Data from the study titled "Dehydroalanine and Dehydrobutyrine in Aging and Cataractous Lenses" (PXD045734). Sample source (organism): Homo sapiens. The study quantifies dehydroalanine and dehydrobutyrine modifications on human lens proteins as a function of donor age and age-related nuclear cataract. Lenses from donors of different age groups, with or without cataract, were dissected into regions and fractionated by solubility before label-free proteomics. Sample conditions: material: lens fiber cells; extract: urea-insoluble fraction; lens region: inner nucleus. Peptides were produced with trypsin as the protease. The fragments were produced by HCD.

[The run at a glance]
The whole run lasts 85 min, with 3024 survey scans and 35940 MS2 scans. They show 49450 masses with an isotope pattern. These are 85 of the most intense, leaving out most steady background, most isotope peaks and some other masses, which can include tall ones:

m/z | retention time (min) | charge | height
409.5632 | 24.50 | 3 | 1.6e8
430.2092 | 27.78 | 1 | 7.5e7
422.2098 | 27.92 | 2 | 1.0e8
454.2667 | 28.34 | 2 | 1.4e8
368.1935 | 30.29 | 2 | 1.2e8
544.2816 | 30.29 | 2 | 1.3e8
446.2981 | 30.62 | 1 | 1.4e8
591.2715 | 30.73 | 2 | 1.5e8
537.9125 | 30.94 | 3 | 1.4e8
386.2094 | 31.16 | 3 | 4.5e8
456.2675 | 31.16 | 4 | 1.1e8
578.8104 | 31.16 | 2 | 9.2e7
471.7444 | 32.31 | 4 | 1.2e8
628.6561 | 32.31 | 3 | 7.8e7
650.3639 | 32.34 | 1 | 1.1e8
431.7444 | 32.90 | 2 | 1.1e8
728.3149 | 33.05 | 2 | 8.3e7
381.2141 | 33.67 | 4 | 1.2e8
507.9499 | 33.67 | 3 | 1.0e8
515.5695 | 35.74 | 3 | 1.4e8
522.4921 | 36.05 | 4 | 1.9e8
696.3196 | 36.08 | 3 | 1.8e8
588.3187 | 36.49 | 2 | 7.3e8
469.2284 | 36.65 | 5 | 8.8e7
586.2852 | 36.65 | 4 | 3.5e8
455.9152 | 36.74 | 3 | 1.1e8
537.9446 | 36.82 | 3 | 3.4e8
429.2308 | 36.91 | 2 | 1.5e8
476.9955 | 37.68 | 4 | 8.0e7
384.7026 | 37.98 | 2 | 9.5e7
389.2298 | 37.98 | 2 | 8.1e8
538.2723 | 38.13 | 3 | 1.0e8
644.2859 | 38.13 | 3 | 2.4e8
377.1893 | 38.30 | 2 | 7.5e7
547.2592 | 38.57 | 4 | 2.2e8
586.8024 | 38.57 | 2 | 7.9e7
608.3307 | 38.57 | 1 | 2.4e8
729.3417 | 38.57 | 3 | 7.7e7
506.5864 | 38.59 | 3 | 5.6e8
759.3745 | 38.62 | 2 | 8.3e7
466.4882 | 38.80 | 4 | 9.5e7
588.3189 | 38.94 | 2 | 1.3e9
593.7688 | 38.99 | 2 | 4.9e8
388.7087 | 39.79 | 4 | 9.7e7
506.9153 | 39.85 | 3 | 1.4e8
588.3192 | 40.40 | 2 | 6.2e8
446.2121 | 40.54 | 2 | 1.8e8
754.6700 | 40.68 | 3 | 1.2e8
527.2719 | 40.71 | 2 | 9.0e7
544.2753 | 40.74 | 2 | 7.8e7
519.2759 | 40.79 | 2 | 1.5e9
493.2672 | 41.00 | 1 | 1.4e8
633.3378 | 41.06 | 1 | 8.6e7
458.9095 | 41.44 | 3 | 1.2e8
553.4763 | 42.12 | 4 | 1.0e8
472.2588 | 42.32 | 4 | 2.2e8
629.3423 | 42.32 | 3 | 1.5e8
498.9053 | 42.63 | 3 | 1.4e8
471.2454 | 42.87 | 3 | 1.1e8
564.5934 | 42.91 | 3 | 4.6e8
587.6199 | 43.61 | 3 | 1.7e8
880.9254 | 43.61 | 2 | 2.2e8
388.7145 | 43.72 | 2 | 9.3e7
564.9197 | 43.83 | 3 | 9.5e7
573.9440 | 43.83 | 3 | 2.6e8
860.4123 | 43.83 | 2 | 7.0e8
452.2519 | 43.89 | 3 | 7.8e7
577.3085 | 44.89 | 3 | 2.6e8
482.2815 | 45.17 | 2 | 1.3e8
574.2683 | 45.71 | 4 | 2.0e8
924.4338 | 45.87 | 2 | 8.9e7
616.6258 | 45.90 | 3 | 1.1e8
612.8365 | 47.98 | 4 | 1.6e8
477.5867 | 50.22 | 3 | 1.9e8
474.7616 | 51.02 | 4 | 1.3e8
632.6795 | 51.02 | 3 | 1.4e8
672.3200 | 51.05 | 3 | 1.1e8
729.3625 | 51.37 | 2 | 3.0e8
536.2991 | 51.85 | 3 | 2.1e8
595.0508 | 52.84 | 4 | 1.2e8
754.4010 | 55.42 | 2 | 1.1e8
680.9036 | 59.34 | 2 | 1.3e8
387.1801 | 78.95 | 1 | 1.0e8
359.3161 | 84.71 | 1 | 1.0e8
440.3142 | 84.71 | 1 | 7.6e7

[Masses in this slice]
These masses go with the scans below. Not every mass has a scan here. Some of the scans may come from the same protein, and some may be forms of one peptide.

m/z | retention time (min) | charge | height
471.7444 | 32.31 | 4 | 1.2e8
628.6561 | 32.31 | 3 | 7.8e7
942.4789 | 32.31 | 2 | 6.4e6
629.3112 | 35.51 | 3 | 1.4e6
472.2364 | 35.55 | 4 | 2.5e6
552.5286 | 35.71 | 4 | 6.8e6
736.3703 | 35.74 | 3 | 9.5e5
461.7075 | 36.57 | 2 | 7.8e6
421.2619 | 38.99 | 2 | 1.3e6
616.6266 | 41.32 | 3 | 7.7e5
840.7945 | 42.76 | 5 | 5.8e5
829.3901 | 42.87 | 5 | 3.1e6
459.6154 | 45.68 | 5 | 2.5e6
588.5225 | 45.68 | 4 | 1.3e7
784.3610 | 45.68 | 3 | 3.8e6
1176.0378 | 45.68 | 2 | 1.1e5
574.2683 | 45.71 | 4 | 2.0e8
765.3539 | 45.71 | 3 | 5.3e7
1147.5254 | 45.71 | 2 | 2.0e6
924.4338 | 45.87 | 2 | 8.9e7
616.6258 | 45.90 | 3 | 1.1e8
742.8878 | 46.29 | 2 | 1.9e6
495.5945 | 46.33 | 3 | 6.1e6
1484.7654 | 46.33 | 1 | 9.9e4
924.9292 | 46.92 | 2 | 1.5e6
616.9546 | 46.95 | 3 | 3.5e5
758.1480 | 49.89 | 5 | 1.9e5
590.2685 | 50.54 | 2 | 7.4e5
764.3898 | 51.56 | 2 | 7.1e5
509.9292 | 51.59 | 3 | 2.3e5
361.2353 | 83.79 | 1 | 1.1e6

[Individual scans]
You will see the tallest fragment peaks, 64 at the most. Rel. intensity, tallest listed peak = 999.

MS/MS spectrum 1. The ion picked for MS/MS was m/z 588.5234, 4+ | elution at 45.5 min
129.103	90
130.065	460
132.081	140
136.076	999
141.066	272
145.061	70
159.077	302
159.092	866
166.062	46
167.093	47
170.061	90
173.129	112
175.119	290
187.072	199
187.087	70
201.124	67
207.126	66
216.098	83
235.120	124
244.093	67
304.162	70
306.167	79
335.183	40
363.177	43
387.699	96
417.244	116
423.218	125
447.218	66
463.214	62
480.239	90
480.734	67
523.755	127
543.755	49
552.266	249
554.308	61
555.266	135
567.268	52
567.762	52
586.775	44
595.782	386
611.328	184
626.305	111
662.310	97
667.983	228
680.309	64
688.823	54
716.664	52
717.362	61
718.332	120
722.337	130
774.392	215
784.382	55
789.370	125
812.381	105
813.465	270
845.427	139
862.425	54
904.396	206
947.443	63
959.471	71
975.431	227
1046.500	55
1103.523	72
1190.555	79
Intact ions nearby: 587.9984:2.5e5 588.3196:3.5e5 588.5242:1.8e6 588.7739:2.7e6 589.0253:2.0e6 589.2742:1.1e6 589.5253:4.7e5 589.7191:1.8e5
Potential peptides:
1. GEYPRWDAWSGSNAYH[Carbamidomethyl]IER: 0.90
Ions assigned: 136.076: immonium Y | 145.061: int(SG) | 159.077: a2 | 159.092: immonium W | 175.119: y1 | 187.072: b2 | 304.162: y2 | 306.167: y4++ | 387.699: y5++ | 417.244: y3 | 423.218: y6++ | 480.239: y7++ | 523.755: y8++ | 543.755: y9-NH3++ | 552.266: y9++ | 555.266: int(PRWD) | 586.775: y10-H2O++ | 595.782: y10++ | 611.328: y4 | 626.305: int(PRWDA) | 667.983: y16+++ | 680.309: y11-NH3++ | 688.823: y11++ | 722.337: y17+++ | 774.392: y5 | 789.370: b6 | 812.381: int(PRWDAW) | 845.427: y6 | 904.396: b7 | 947.443: a8 | 959.471: y7 | 975.431: b8 | 1046.500: y8 | 1103.523: y9 | 1190.555: y10

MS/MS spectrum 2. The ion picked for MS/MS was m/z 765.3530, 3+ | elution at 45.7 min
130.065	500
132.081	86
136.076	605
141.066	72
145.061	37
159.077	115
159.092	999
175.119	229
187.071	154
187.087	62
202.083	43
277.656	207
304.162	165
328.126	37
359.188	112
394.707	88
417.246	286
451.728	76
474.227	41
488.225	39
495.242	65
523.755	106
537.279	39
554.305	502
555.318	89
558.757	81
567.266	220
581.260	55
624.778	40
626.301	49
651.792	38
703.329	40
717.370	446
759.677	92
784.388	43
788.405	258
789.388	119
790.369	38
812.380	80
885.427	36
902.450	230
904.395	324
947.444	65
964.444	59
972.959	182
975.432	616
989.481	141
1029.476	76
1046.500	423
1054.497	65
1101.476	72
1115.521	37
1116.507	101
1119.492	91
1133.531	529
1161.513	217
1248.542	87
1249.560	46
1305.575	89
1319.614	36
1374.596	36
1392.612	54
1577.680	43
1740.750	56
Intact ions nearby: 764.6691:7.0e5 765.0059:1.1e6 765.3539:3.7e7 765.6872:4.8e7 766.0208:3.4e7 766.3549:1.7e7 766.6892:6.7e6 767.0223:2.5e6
Compared with scan 1, this peptide measures about 57.03 Da lighter. Recurring here: that scan's b2, b7, b8, y1, y2 and y3. Shifted by that mass, divided by the ion's charge: scan 1's y4 to 554.305, y4++ to 277.656, y5 to 717.370, y5++ to 359.188, y6 to 788.405.
Potential peptides:
1. GEYPRWDAWSGSNAYHIER: 0.99
Ions assigned: 136.076: immonium Y | 145.061: int(SG) | 159.077: a2 | 159.092: immonium W | 175.119: y1 | 187.071: b2 | 202.083: int(SN) | 277.656: y4++ | 304.162: y2 | 359.188: y5++ | 394.707: y6++ | 417.246: y3 | 451.728: y7++ | 488.225: b8++ | 495.242: y8++ | 523.755: y9++ | 537.279: y4-NH3 | 554.305: y4 | 558.757: y10-NH3++ | 567.266: y10++ | 581.260: b9++ | 624.778: b10++ | 626.301: int(PRWDA) | 651.792: y11-NH3++ | 703.329: y17+++ | 717.370: y5 | 759.677: p-NH3+++ | 788.405: y6 | 812.380: int(PRWDAW) | 885.427: y7-NH3 | 902.450: y7 | 904.395: b7 | 947.444: a8 | 964.444: y16-NH3++ | 972.959: y16++ | 975.432: b8 | 989.481: y8 | 1029.476: y9-NH3 | 1046.500: y9 | 1054.497: y17++ | 1115.521: y10-H2O | 1116.507: y10-NH3 | 1133.531: y10 | 1161.513: b9 | 1248.542: b10 | 1305.575: b11 | 1319.614: y11 | 1374.596: b12-H2O | 1577.680: b14 | 1740.750: b15

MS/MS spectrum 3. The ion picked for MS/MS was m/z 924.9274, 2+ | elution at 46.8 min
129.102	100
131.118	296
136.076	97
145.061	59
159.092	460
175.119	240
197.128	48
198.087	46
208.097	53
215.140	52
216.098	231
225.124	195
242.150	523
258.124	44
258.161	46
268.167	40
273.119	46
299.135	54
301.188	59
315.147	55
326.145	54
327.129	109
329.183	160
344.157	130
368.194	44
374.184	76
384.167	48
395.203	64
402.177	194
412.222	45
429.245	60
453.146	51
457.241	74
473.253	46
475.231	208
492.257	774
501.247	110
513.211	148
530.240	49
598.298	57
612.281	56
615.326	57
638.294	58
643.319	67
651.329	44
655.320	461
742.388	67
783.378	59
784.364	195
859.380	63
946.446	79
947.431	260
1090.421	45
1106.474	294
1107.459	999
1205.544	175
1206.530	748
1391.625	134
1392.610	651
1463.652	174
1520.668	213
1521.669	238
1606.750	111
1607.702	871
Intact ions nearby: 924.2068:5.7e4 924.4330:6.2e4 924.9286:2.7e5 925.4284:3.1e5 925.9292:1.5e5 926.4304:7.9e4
Potential peptides:
1. IQSGAWVC[Carbamidomethyl]YQ[Deamidated]YPGYR: 0.98
Ions assigned: 136.076: immonium Y | 145.061: int(SG) | 159.092: immonium W | 175.119: y1 | 198.087: int(QS-H2O) | 216.098: int(QS) | 225.124: b2-NH3 | 242.150: b2 | 258.124: int(AW) | 273.119: int(QSG) | 301.188: a3 | 315.147: int(GAW) | 329.183: b3 | 344.157: int(QSGA) | 368.194: b4-H2O | 395.203: y3 | 402.177: int(SGAW) | 429.245: a5 | 453.146: int(C[Carbamidomethyl]YQ[Deamidated]) | 457.241: b5 | 475.231: y4-NH3 | 492.257: y4 | 615.326: a6 | 638.294: y5-NH3 | 643.319: b6 | 655.320: y5 | 742.388: b7 | 784.364: y6 | 859.380: y14-H2O++ | 947.431: y7 | 1090.421: y8-NH3 | 1107.459: y8 | 1206.530: y9 | 1392.610: y10 | 1463.652: y11 | 1520.668: y12 | 1521.669: y12 13C | 1607.702: y13

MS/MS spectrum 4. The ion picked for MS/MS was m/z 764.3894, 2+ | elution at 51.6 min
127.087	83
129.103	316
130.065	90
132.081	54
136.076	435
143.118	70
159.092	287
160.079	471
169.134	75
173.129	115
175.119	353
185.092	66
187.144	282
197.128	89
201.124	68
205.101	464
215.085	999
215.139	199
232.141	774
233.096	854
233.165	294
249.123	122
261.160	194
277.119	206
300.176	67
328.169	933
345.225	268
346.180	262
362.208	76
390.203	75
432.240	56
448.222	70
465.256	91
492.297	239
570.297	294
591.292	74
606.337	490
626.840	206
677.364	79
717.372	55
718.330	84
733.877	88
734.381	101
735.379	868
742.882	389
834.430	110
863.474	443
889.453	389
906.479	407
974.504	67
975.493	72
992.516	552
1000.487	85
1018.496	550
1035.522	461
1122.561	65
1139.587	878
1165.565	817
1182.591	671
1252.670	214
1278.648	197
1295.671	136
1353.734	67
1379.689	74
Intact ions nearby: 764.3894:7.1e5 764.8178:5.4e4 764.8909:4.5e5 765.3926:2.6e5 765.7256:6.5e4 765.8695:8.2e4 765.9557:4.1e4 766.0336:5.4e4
Potential peptides: none found

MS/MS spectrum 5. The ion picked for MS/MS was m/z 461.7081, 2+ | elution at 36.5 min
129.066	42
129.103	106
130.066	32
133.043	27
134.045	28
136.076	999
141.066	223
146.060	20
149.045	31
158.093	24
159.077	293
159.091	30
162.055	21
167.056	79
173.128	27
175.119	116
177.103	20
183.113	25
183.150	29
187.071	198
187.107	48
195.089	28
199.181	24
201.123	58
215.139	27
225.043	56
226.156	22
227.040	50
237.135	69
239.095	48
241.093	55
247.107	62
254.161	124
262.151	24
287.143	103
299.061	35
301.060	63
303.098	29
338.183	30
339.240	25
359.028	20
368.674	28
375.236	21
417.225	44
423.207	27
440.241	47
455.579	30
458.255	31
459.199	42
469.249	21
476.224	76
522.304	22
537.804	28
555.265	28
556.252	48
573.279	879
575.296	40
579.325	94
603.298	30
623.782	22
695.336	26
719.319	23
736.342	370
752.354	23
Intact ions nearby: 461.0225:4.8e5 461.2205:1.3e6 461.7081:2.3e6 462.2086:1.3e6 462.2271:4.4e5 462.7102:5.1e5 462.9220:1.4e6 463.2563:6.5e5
Compared with scan 2, this peptide measures about 1371.64 Da lighter. Shared peaks include that scan's b2. Moved by the same mass, divided by the ion's charge: scan 2's y16++ to 287.143 (y4++ here), y17++ to 368.674 (y5++ here).
Potential peptides:
1. GEYPRWD: 0.98
Ions assigned: 134.045: y1 | 136.076: immonium Y | 159.077: a2 | 159.091: immonium W | 187.071: b2 | 254.161: int(PR) | 287.143: y4++ | 368.674: y5++ | 417.225: int(YPR) | 440.241: int(PRW) | 459.199: y3-NH3 | 476.224: y3 | 555.265: y4-H2O | 556.252: y4-NH3 | 573.279: y4 | 719.319: y5-NH3 | 736.342: y5

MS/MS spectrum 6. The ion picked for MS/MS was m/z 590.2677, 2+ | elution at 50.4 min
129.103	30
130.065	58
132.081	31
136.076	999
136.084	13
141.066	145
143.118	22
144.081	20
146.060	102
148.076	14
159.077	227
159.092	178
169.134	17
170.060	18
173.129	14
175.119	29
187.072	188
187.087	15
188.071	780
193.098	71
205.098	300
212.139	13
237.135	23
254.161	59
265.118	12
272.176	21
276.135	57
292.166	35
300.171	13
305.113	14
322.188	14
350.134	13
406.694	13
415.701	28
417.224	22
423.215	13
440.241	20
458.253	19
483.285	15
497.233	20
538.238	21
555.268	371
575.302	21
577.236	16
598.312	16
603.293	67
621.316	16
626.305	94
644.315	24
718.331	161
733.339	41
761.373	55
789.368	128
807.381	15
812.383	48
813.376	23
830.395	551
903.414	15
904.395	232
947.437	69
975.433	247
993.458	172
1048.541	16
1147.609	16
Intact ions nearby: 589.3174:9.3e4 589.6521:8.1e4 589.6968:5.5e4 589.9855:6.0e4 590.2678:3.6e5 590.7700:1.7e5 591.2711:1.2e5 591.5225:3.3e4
Relative to scan 5, the neutral mass is about 257.12 Da heavier. Shared peaks include scan 5's b2. Moved by the same mass, divided by the ion's charge: scan 5's y3 to 733.339 (y5 here), y4 to 830.395 (y6 here), y4++ to 415.701 (y6++ here), y5 to 993.458 (y7 here), y5++ to 497.233 (y7++ here).
Potential peptides:
1. GEYPRWDAW: 0.99
Ions assigned: 136.076: immonium Y | 159.077: a2 | 159.092: immonium W | 187.072: b2 | 187.087: y1-H2O | 205.098: y1 | 254.161: int(PR) | 276.135: y2 | 350.134: b3 | 406.694: y6-H2O++ | 415.701: y6++ | 417.224: int(YPR) | 440.241: int(PRW) | 497.233: y7++ | 555.268: int(PRWD) | 577.236: y4 | 603.293: b5 | 626.305: int(PRWDA) | 733.339: y5 | 761.373: a6 | 789.368: b6 | 812.383: y6-H2O | 813.376: y6-NH3 | 830.395: y6 | 904.395: b7 | 947.437: a8 | 975.433: b8 | 993.458: y7

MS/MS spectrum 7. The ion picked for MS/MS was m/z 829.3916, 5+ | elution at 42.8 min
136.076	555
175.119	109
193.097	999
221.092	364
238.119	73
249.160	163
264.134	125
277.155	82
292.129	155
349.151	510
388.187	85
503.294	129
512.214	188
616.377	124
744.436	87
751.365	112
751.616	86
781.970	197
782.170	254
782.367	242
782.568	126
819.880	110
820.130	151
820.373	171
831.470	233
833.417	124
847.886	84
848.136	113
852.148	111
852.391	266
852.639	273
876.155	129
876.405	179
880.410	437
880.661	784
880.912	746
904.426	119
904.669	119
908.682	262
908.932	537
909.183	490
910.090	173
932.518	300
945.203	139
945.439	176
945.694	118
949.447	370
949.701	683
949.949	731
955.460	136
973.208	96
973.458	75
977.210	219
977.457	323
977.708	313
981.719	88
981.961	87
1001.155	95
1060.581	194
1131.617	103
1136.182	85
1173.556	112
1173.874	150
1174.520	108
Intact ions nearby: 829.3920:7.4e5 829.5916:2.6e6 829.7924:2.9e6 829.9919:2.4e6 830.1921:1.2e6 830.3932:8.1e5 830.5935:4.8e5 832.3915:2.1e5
Potential peptides:
1. GYQYILEC[Carbamidomethyl]DHHGGDYKHWREWGSHAQTSQIQSIR: 0.90
Ions assigned: 136.076: immonium Y | 175.119: y1 | 193.097: a2 | 221.092: b2 | 349.151: b3 | 503.294: y4 | 512.214: b4 | 616.377: y5 | 744.436: y6 | 831.470: y7 | 833.417: y20+++ | 932.518: y8 | 955.460: y24+++ | 1001.155: y25+++ | 1060.581: y9 | 1131.617: y10 | 1173.556: y29+++

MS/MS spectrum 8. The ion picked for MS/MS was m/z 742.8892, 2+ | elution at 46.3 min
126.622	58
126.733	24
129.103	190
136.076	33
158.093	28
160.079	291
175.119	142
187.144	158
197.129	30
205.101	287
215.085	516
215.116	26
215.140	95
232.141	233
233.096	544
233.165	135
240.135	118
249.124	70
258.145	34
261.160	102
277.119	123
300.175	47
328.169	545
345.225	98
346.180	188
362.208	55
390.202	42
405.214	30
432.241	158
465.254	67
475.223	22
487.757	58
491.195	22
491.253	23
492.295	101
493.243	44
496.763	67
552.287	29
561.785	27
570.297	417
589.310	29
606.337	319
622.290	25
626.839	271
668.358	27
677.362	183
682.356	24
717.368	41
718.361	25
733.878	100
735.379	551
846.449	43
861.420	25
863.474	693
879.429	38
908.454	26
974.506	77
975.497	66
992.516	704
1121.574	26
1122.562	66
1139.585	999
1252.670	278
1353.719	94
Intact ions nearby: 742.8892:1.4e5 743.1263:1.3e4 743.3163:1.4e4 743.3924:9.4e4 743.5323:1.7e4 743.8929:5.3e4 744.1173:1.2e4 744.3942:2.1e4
Potential peptides:
1. MTIFEKENFIGR: 0.99
Ions assigned: 158.093: y1-NH3 | 175.119: y1 | 187.144: int(TI-CO) | 197.129: int(TI-H2O) | 205.101: a2 | 215.085: b2-H2O | 215.116: y2-NH3 | 215.140: int(TI) | 232.141: y2 | 233.096: b2 | 233.165: int(IF-CO) | 240.135: int(EK-H2O) | 249.124: int(FE-CO) | 258.145: int(EK) | 261.160: int(IF) | 277.119: int(FE) | 328.169: b3-H2O | 345.225: y3 | 346.180: b3 | 362.208: int(TIF) | 390.202: int(IFE) | 405.214: int(FEK) | 432.241: y7++ | 465.254: a4 | 487.757: y8-H2O++ | 491.253: int(TIFE) | 492.295: y4 | 493.243: b4 | 496.763: y8++ | 561.785: y9-NH3++ | 570.297: y9++ | 589.310: y5-NH3 | 606.337: y5 | 622.290: b5 | 626.839: y10++ | 668.358: y11-H2O++ | 677.362: y11++ | 717.368: y6-H2O | 733.878: p-H2O++ | 735.379: y6 | 846.449: y7-NH3 | 861.420: b7-H2O | 863.474: y7 | 879.429: b7 | 974.506: y8-H2O | 975.497: y8-NH3 | 992.516: y8 | 1121.574: y9-H2O | 1122.562: y9-NH3 | 1139.585: y9 | 1252.670: y10 | 1353.719: y11

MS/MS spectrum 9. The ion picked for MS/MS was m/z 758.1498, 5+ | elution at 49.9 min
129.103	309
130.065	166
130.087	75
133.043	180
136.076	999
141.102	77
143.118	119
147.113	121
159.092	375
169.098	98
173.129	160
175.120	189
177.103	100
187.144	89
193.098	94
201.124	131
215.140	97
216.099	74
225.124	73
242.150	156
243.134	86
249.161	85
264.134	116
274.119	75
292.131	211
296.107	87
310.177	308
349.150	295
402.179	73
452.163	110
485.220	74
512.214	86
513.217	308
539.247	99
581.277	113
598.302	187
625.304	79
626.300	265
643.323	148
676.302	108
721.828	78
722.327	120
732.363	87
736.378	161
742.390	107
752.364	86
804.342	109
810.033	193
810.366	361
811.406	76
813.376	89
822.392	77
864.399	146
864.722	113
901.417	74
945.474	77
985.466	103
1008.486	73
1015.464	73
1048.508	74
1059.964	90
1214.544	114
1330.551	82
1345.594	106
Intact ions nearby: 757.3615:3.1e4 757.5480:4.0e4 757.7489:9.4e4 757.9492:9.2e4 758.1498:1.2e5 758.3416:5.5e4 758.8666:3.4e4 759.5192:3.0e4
Potential peptides:
1. IQSGAWVC[Carbamidomethyl]YQYPGYRGYQYILEC[Carbamidomethyl]DHHGGDYK via the M+3 peak: 0.85
Ions assigned: 129.103: y1-H2O | 130.087: y1-NH3 | 133.043: immonium C(cam) | 136.076: immonium Y | 147.113: y1 | 159.092: immonium W | 216.099: int(SGA) | 225.124: b2-NH3 | 242.150: b2 | 310.177: y2 | 349.150: int(GYQ) | 402.179: int(SGAW) | 452.163: int(C[Carbamidomethyl]YQ) | 512.214: int(GYQY) | 513.217: int(GYQY) 13C | 539.247: y5 | 625.304: b6-H2O | 626.300: b6-NH3 | 643.323: b6 | 676.302: y6 | 722.327: y12++ | 742.390: b7 | 810.033: y20+++ | 810.366: y20+++ 13C | 1214.544: y20++ | 1330.551: y11

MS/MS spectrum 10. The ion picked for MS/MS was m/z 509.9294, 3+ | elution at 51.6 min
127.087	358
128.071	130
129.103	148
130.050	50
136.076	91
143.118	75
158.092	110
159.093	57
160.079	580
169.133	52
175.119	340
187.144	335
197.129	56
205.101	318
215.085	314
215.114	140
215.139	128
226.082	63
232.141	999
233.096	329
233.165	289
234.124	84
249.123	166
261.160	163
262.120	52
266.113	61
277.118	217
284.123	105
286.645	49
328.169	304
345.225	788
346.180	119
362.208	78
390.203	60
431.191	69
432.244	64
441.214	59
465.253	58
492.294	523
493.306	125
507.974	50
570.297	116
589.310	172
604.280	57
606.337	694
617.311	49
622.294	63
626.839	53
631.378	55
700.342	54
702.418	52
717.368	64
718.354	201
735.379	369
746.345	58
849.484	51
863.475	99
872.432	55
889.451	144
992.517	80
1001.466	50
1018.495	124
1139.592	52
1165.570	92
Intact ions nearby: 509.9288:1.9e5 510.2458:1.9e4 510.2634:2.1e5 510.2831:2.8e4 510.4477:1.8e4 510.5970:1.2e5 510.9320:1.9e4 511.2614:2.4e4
Potential peptides: none found

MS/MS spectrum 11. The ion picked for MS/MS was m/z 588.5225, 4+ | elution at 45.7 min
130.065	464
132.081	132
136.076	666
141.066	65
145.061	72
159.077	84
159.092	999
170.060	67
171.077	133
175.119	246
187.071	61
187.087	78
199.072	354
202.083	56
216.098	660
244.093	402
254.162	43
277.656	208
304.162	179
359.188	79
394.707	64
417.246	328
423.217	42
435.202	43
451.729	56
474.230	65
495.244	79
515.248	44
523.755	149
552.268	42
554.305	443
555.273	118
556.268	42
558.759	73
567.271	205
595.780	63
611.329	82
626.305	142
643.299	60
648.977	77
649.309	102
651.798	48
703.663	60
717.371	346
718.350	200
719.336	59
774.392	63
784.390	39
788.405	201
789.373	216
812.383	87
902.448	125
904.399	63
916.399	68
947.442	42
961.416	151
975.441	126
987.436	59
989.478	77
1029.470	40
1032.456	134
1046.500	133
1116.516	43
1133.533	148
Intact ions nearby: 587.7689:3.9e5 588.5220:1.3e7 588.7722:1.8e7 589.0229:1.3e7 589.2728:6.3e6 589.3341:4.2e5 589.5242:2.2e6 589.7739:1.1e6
Same precursor as scan 1 and at about the same time. A modification may sit on another residue here, which would move the fragments between the two sites. The peaks in common include that scan's y1, y2 and y3.
Potential peptides:
1. [Carbamidomethyl]-GEYPRWDAWSGSNAYHIER: 0.55
2. GEYPRWD[Carbamidomethyl]AWSGSNAYHIER: 0.05
3. GE[Carbamidomethyl]YPRWDAWSGSNAYHIER: 0.05
Ions assigned (best match): 136.076: immonium Y | 145.061: int(SG) | 159.077: int(DA-CO) | 159.092: immonium W | 175.119: y1 | 187.071: int(DA) | 202.083: int(SN) | 216.098: a2 | 244.093: b2 | 254.162: int(PR) | 277.656: y4++ | 304.162: y2 | 359.188: y5++ | 394.707: y6++ | 417.246: y3 | 451.729: y7++ | 495.244: y8++ | 523.755: y9++ | 554.305: y4 | 558.759: y10-NH3++ | 567.271: y10++ | 626.305: int(PRWDA) | 648.977: y16+++ | 649.309: y16+++ 13C | 651.798: y11-NH3++ | 717.371: y5 | 788.405: y6 | 812.383: int(PRWDAW) | 902.448: y7 | 961.416: b7 | 989.478: y8 | 1029.470: y9-NH3 | 1032.456: b8 | 1046.500: y9 | 1116.516: y10-NH3 | 1133.533: y10

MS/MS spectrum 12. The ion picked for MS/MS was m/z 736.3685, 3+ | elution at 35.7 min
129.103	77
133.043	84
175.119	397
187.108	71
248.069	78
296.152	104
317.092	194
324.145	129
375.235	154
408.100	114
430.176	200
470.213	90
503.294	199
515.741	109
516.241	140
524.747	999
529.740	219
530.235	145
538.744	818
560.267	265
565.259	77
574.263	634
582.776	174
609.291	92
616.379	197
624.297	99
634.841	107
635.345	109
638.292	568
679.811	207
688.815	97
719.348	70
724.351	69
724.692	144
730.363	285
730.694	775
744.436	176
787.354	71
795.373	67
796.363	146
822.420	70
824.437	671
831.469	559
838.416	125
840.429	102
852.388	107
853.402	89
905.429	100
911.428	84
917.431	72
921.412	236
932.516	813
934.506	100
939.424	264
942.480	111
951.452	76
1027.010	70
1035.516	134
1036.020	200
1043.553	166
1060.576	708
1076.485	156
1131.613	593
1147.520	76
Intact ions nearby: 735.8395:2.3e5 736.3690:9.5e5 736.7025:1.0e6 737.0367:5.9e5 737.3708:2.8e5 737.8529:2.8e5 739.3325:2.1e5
Relative to scan 7, this peptide measures about 1935.84 Da lighter. Recurring here: scan 7's y1, y4, y5, y6, y7, y8, y9 and y10.
Potential peptides:
1. HWREWGSHAQTSQIQSIR: 0.99
Ions assigned: 175.119: y1 | 296.152: a2 | 324.145: b2 | 375.235: y3 | 470.213: b7++ | 503.294: y4 | 529.740: b8-H2O++ | 530.235: b8-NH3++ | 538.744: b8++ | 565.259: b9-H2O++ | 574.263: b9++ | 609.291: b4 | 616.379: y5 | 634.841: y11++ | 635.345: y11++ 13C | 638.292: b10++ | 679.811: b11-H2O++ | 688.815: b11++ | 730.363: p-H2O+++ | 730.694: p-NH3+++ | 744.436: y6 | 787.354: b13-H2O++ | 795.373: b5 | 796.363: b13++ | 831.469: y7 | 852.388: b6 | 911.428: a7 | 921.412: b7-H2O | 932.516: y8 | 939.424: b7 | 942.480: y16++ | 951.452: b16-H2O++ | 1027.010: y17-NH3++ | 1035.516: y17++ | 1036.020: y17++ 13C | 1043.553: y9-NH3 | 1060.576: y9 | 1076.485: b8 | 1131.613: y10 | 1147.520: b9

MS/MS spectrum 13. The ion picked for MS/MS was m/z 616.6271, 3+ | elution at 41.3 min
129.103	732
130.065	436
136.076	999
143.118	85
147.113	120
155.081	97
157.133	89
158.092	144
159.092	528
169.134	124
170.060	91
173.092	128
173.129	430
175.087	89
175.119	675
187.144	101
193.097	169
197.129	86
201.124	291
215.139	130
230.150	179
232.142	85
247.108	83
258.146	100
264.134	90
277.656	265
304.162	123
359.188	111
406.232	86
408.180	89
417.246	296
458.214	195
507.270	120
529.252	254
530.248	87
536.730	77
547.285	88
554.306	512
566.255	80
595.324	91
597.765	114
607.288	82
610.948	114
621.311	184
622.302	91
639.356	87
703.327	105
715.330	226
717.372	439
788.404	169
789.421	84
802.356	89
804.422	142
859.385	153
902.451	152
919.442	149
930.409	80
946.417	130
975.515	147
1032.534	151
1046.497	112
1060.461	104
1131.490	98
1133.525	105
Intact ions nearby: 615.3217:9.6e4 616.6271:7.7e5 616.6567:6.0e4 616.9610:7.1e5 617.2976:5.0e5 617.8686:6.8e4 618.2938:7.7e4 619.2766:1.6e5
Against scan 2, the neutral mass is about 446.18 Da lighter. Shared peaks include scan 2's y4, y4++, y5, y5++, y6, y7, y9 and y10. Moved by the same mass: scan 2's b7 to 458.214 (b3 here), b8 to 529.252 (b4 here), b9 to 715.330 (b5 here), b11 to 859.385 (b7 here), b14 to 1131.490 (b10 here).
Potential peptides:
1. RWDAWSGSNAYHIER: 0.99
Ions assigned: 136.076: immonium Y | 158.092: y1-NH3 | 159.092: immonium W | 175.119: y1 | 277.656: y4++ | 304.162: y2 | 359.188: y5++ | 417.246: y3 | 458.214: b3 | 529.252: b4 | 554.306: y4 | 566.255: b10++ | 610.948: p-NH3+++ | 715.330: b5 | 717.372: y5 | 788.404: y6 | 859.385: b7 | 902.451: y7 | 946.417: b8 | 1046.497: y9 | 1060.461: b9 | 1131.490: b10 | 1133.525: y10

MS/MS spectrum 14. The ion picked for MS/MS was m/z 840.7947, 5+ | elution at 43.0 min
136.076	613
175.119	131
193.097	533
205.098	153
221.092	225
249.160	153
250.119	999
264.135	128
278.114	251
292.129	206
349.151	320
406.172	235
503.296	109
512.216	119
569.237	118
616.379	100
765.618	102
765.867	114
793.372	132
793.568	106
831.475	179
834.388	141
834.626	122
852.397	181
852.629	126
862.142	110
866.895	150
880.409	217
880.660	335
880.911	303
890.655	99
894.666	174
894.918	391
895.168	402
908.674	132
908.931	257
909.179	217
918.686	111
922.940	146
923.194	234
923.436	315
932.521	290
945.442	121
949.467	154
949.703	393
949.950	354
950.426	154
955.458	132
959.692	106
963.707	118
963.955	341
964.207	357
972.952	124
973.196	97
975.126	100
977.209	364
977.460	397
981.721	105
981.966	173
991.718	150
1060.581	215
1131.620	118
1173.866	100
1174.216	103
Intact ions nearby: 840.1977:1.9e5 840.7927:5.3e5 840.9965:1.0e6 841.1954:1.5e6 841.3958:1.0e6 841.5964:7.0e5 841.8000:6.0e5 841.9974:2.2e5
Potential peptides: not identified

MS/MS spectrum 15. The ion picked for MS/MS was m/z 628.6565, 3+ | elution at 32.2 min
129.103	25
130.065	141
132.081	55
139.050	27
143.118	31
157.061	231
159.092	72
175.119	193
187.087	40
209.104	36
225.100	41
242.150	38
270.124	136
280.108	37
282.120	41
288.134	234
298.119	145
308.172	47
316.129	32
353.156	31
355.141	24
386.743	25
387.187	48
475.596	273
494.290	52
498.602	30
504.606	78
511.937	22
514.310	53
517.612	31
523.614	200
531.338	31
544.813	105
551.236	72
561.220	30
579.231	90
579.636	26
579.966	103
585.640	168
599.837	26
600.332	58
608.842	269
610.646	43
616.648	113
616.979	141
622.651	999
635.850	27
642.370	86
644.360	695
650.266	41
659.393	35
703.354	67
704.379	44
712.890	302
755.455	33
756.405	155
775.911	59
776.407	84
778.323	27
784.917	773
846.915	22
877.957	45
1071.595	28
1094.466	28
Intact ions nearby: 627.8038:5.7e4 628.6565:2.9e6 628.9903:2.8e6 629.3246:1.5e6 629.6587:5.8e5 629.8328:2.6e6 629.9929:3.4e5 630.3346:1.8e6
Potential peptides:
1. EWGSHAQTSQIQSIRR: 0.99
Ions assigned: 159.092: immonium W | 175.119: y1 | 209.104: int(HA) | 225.100: int(SH) | 242.150: int(QI) | 282.120: int(GSH) | 288.134: a2 | 298.119: b2-H2O | 316.129: b2 | 353.156: int(GSHA) | 355.141: b3-H2O | 386.743: y6++ | 494.290: y8++ | 504.606: y13+++ | 514.310: y4-NH3 | 523.614: y14+++ | 531.338: y4 | 544.813: y9++ | 579.231: b5-H2O | 585.640: y15+++ | 599.837: y10-H2O++ | 600.332: y10-NH3++ | 608.842: y10++ | 622.651: p-H2O+++ | 635.850: y11-NH3++ | 642.370: y5-NH3 | 644.360: y11++ | 650.266: b6-H2O | 659.393: y5 | 704.379: y12-NH3++ | 712.890: y12++ | 755.455: y6-NH3 | 756.405: y13++ | 775.911: y14-H2O++ | 776.407: y14-NH3++ | 778.323: b7-H2O | 784.917: y14++ | 846.915: b15-NH3++ | 877.957: y15++ | 1071.595: y9-NH3 | 1094.466: b10-H2O

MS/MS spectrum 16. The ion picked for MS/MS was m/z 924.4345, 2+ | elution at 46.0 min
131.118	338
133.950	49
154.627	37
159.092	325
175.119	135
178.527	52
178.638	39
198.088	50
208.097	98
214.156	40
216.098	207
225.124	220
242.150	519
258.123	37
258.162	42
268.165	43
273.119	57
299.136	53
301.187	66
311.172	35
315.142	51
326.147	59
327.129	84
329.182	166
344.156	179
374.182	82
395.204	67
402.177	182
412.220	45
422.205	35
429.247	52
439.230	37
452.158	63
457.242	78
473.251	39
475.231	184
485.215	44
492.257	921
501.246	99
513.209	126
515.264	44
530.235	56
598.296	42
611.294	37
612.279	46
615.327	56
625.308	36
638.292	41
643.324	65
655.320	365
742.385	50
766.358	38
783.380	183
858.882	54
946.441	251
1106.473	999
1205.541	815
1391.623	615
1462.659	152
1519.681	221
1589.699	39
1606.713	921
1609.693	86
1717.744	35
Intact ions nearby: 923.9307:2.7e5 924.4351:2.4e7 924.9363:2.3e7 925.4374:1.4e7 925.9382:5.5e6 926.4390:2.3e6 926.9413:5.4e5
Compared with scan 3, this peptide measures about 0.99 Da lighter. Shared peaks include scan 3's b3, b5, b6, b7, y1, y3, y4 and y5. Shifted by that mass: scan 3's y6 to 783.380, y7 to 946.441, y8 to 1106.473, y9 to 1205.541, y10 to 1391.623.
Potential peptides:
1. IQSGAWVC[Carbamidomethyl]YQYPGYR: 0.99
Ions assigned: 159.092: immonium W | 175.119: y1 | 198.088: int(QS-H2O) | 214.156: a2 | 216.098: int(QS) | 225.124: b2-NH3 | 242.150: b2 | 258.123: int(AW) | 273.119: int(QSG) | 301.187: a3 | 311.172: b3-H2O | 329.182: b3 | 344.156: int(QSGA) | 395.204: y3 | 402.177: int(SGAW) | 429.247: a5 | 439.230: b5-H2O | 452.158: int(C[Carbamidomethyl]YQ) | 457.242: b5 | 475.231: y4-NH3 | 492.257: y4 | 615.327: a6 | 625.308: b6-H2O | 638.292: y5-NH3 | 643.324: b6 | 655.320: y5 | 742.385: b7 | 766.358: y6-NH3 | 783.380: y6 | 858.882: y14-H2O++ | 946.441: y7 | 1106.473: y8 | 1205.541: y9 | 1391.623: y10 | 1462.659: y11 | 1519.681: y12 | 1589.699: y13-NH3 | 1606.713: y13 | 1717.744: y14-NH3

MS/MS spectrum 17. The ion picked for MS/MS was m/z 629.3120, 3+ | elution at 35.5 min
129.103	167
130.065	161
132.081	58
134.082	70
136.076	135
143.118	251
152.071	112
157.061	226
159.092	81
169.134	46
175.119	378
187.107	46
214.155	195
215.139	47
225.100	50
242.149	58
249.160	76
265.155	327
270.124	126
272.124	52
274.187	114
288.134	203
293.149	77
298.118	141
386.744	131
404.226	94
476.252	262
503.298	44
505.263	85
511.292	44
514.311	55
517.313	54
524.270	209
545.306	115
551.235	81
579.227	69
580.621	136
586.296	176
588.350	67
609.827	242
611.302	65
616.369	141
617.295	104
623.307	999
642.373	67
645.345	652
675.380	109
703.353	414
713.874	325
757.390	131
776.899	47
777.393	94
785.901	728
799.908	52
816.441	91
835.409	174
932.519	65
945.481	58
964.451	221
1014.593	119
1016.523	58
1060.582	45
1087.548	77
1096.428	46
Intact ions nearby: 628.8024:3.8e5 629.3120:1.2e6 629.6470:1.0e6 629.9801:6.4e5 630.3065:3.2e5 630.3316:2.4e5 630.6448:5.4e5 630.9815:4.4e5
Compared with scan 15, this peptide measures about 1.97 Da heavier. The peaks in common include that scan's y1 and y6++. Moved by the same mass, divided by the ion's charge: scan 15's y10++ to 609.827, y11++ to 645.345, y12++ to 713.874, y13++ to 757.390, y13+++ to 505.263.
Potential peptides:
1. EWGSHAQ[Deamidated]TSQ[Deamidated]IQSIRR: 0.95
Ions assigned: 159.092: immonium W | 175.119: y1 | 214.155: int(IQ-CO) | 225.100: int(SH) | 242.149: int(IQ) | 288.134: a2 | 298.118: b2-H2O | 386.744: y6++ | 505.263: y13+++ | 514.311: y4-NH3 | 524.270: y14+++ | 545.306: y9++ | 579.227: b5-H2O | 586.296: y15+++ | 609.827: y10++ | 623.307: p-H2O+++ | 642.373: y5-NH3 | 645.345: y11++ | 713.874: y12++ | 757.390: y13++ | 776.899: y14-H2O++ | 777.393: y14-NH3++ | 785.901: y14++ | 1096.428: b10-H2O

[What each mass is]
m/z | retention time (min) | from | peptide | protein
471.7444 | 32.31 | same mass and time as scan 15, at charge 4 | EWGSHAQTSQIQSIRR | CRYBA1
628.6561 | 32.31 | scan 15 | EWGSHAQTSQIQSIRR | CRYBA1
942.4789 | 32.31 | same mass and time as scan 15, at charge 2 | EWGSHAQTSQIQSIRR | CRYBA1
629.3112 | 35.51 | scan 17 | EWGSHAQ[Deamidated]TSQ[Deamidated]IQSIRR | CRYBA1
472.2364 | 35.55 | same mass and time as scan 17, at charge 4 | EWGSHAQ[Deamidated]TSQ[Deamidated]IQSIRR | CRYBA1
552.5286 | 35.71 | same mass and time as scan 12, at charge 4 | HWREWGSHAQTSQIQSIR | CRYBA1
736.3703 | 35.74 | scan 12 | HWREWGSHAQTSQIQSIR | CRYBA1
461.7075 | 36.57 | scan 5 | GEYPRWD | CRYBA1 (or a close relative)
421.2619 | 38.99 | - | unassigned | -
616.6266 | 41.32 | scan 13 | RWDAWSGSNAYHIER | CRYBA1
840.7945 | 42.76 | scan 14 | unassigned | -
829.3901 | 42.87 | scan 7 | GYQYILEC[Carbamidomethyl]DHHGGDYKHWREWGSHAQTSQIQSIR | CRYBA1
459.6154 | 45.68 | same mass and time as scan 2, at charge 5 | GEYPRWDAWSGSNAYHIER | CRYBA1
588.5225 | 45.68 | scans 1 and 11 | GEYPRWDAWSGSNAYH[Carbamidomethyl]IER | CRYBA1
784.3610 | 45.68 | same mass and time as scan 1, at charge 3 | GEYPRWDAWSGSNAYH[Carbamidomethyl]IER | CRYBA1
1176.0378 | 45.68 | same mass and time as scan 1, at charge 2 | GEYPRWDAWSGSNAYH[Carbamidomethyl]IER | CRYBA1
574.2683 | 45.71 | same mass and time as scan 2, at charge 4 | GEYPRWDAWSGSNAYHIER | CRYBA1
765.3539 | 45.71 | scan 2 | GEYPRWDAWSGSNAYHIER | CRYBA1
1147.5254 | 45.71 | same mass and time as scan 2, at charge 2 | GEYPRWDAWSGSNAYHIER | CRYBA1
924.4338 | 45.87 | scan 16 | IQSGAWVC[Carbamidomethyl]YQYPGYR | CRYBA1
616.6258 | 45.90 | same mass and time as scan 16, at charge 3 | IQSGAWVC[Carbamidomethyl]YQYPGYR | CRYBA1
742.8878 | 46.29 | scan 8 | MTIFEKENFIGR | CRYBA1
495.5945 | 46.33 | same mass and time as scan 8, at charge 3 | MTIFEKENFIGR | CRYBA1
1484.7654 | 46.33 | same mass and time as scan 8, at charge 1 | MTIFEKENFIGR | CRYBA1
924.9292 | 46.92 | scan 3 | IQSGAWVC[Carbamidomethyl]YQ[Deamidated]YPGYR | CRYBA1
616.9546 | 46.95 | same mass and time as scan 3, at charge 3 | IQSGAWVC[Carbamidomethyl]YQ[Deamidated]YPGYR | CRYBA1
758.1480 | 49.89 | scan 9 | IQSGAWVC[Carbamidomethyl]YQYPGYRGYQYILEC[Carbamidomethyl]DHHGGDYK via the M+3 peak | CRYBA1
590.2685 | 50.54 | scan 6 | GEYPRWDAW | CRYBA1
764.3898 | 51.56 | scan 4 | unassigned | -
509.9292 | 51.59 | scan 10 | unassigned | -
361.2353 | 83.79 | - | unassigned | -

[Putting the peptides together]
- Scans 1, 2, 3, 5, 6, 7, 8, 9, 12, 13, 15, 16 and 17: 10 peptides of Beta-crystallin A3 (CRYBA1, P05813). These scans cover residues 91-109, 126-137 and 163-212 of its 215 residues. 1 of the peptides could also come from a close relative. Scan 11 may belong here too.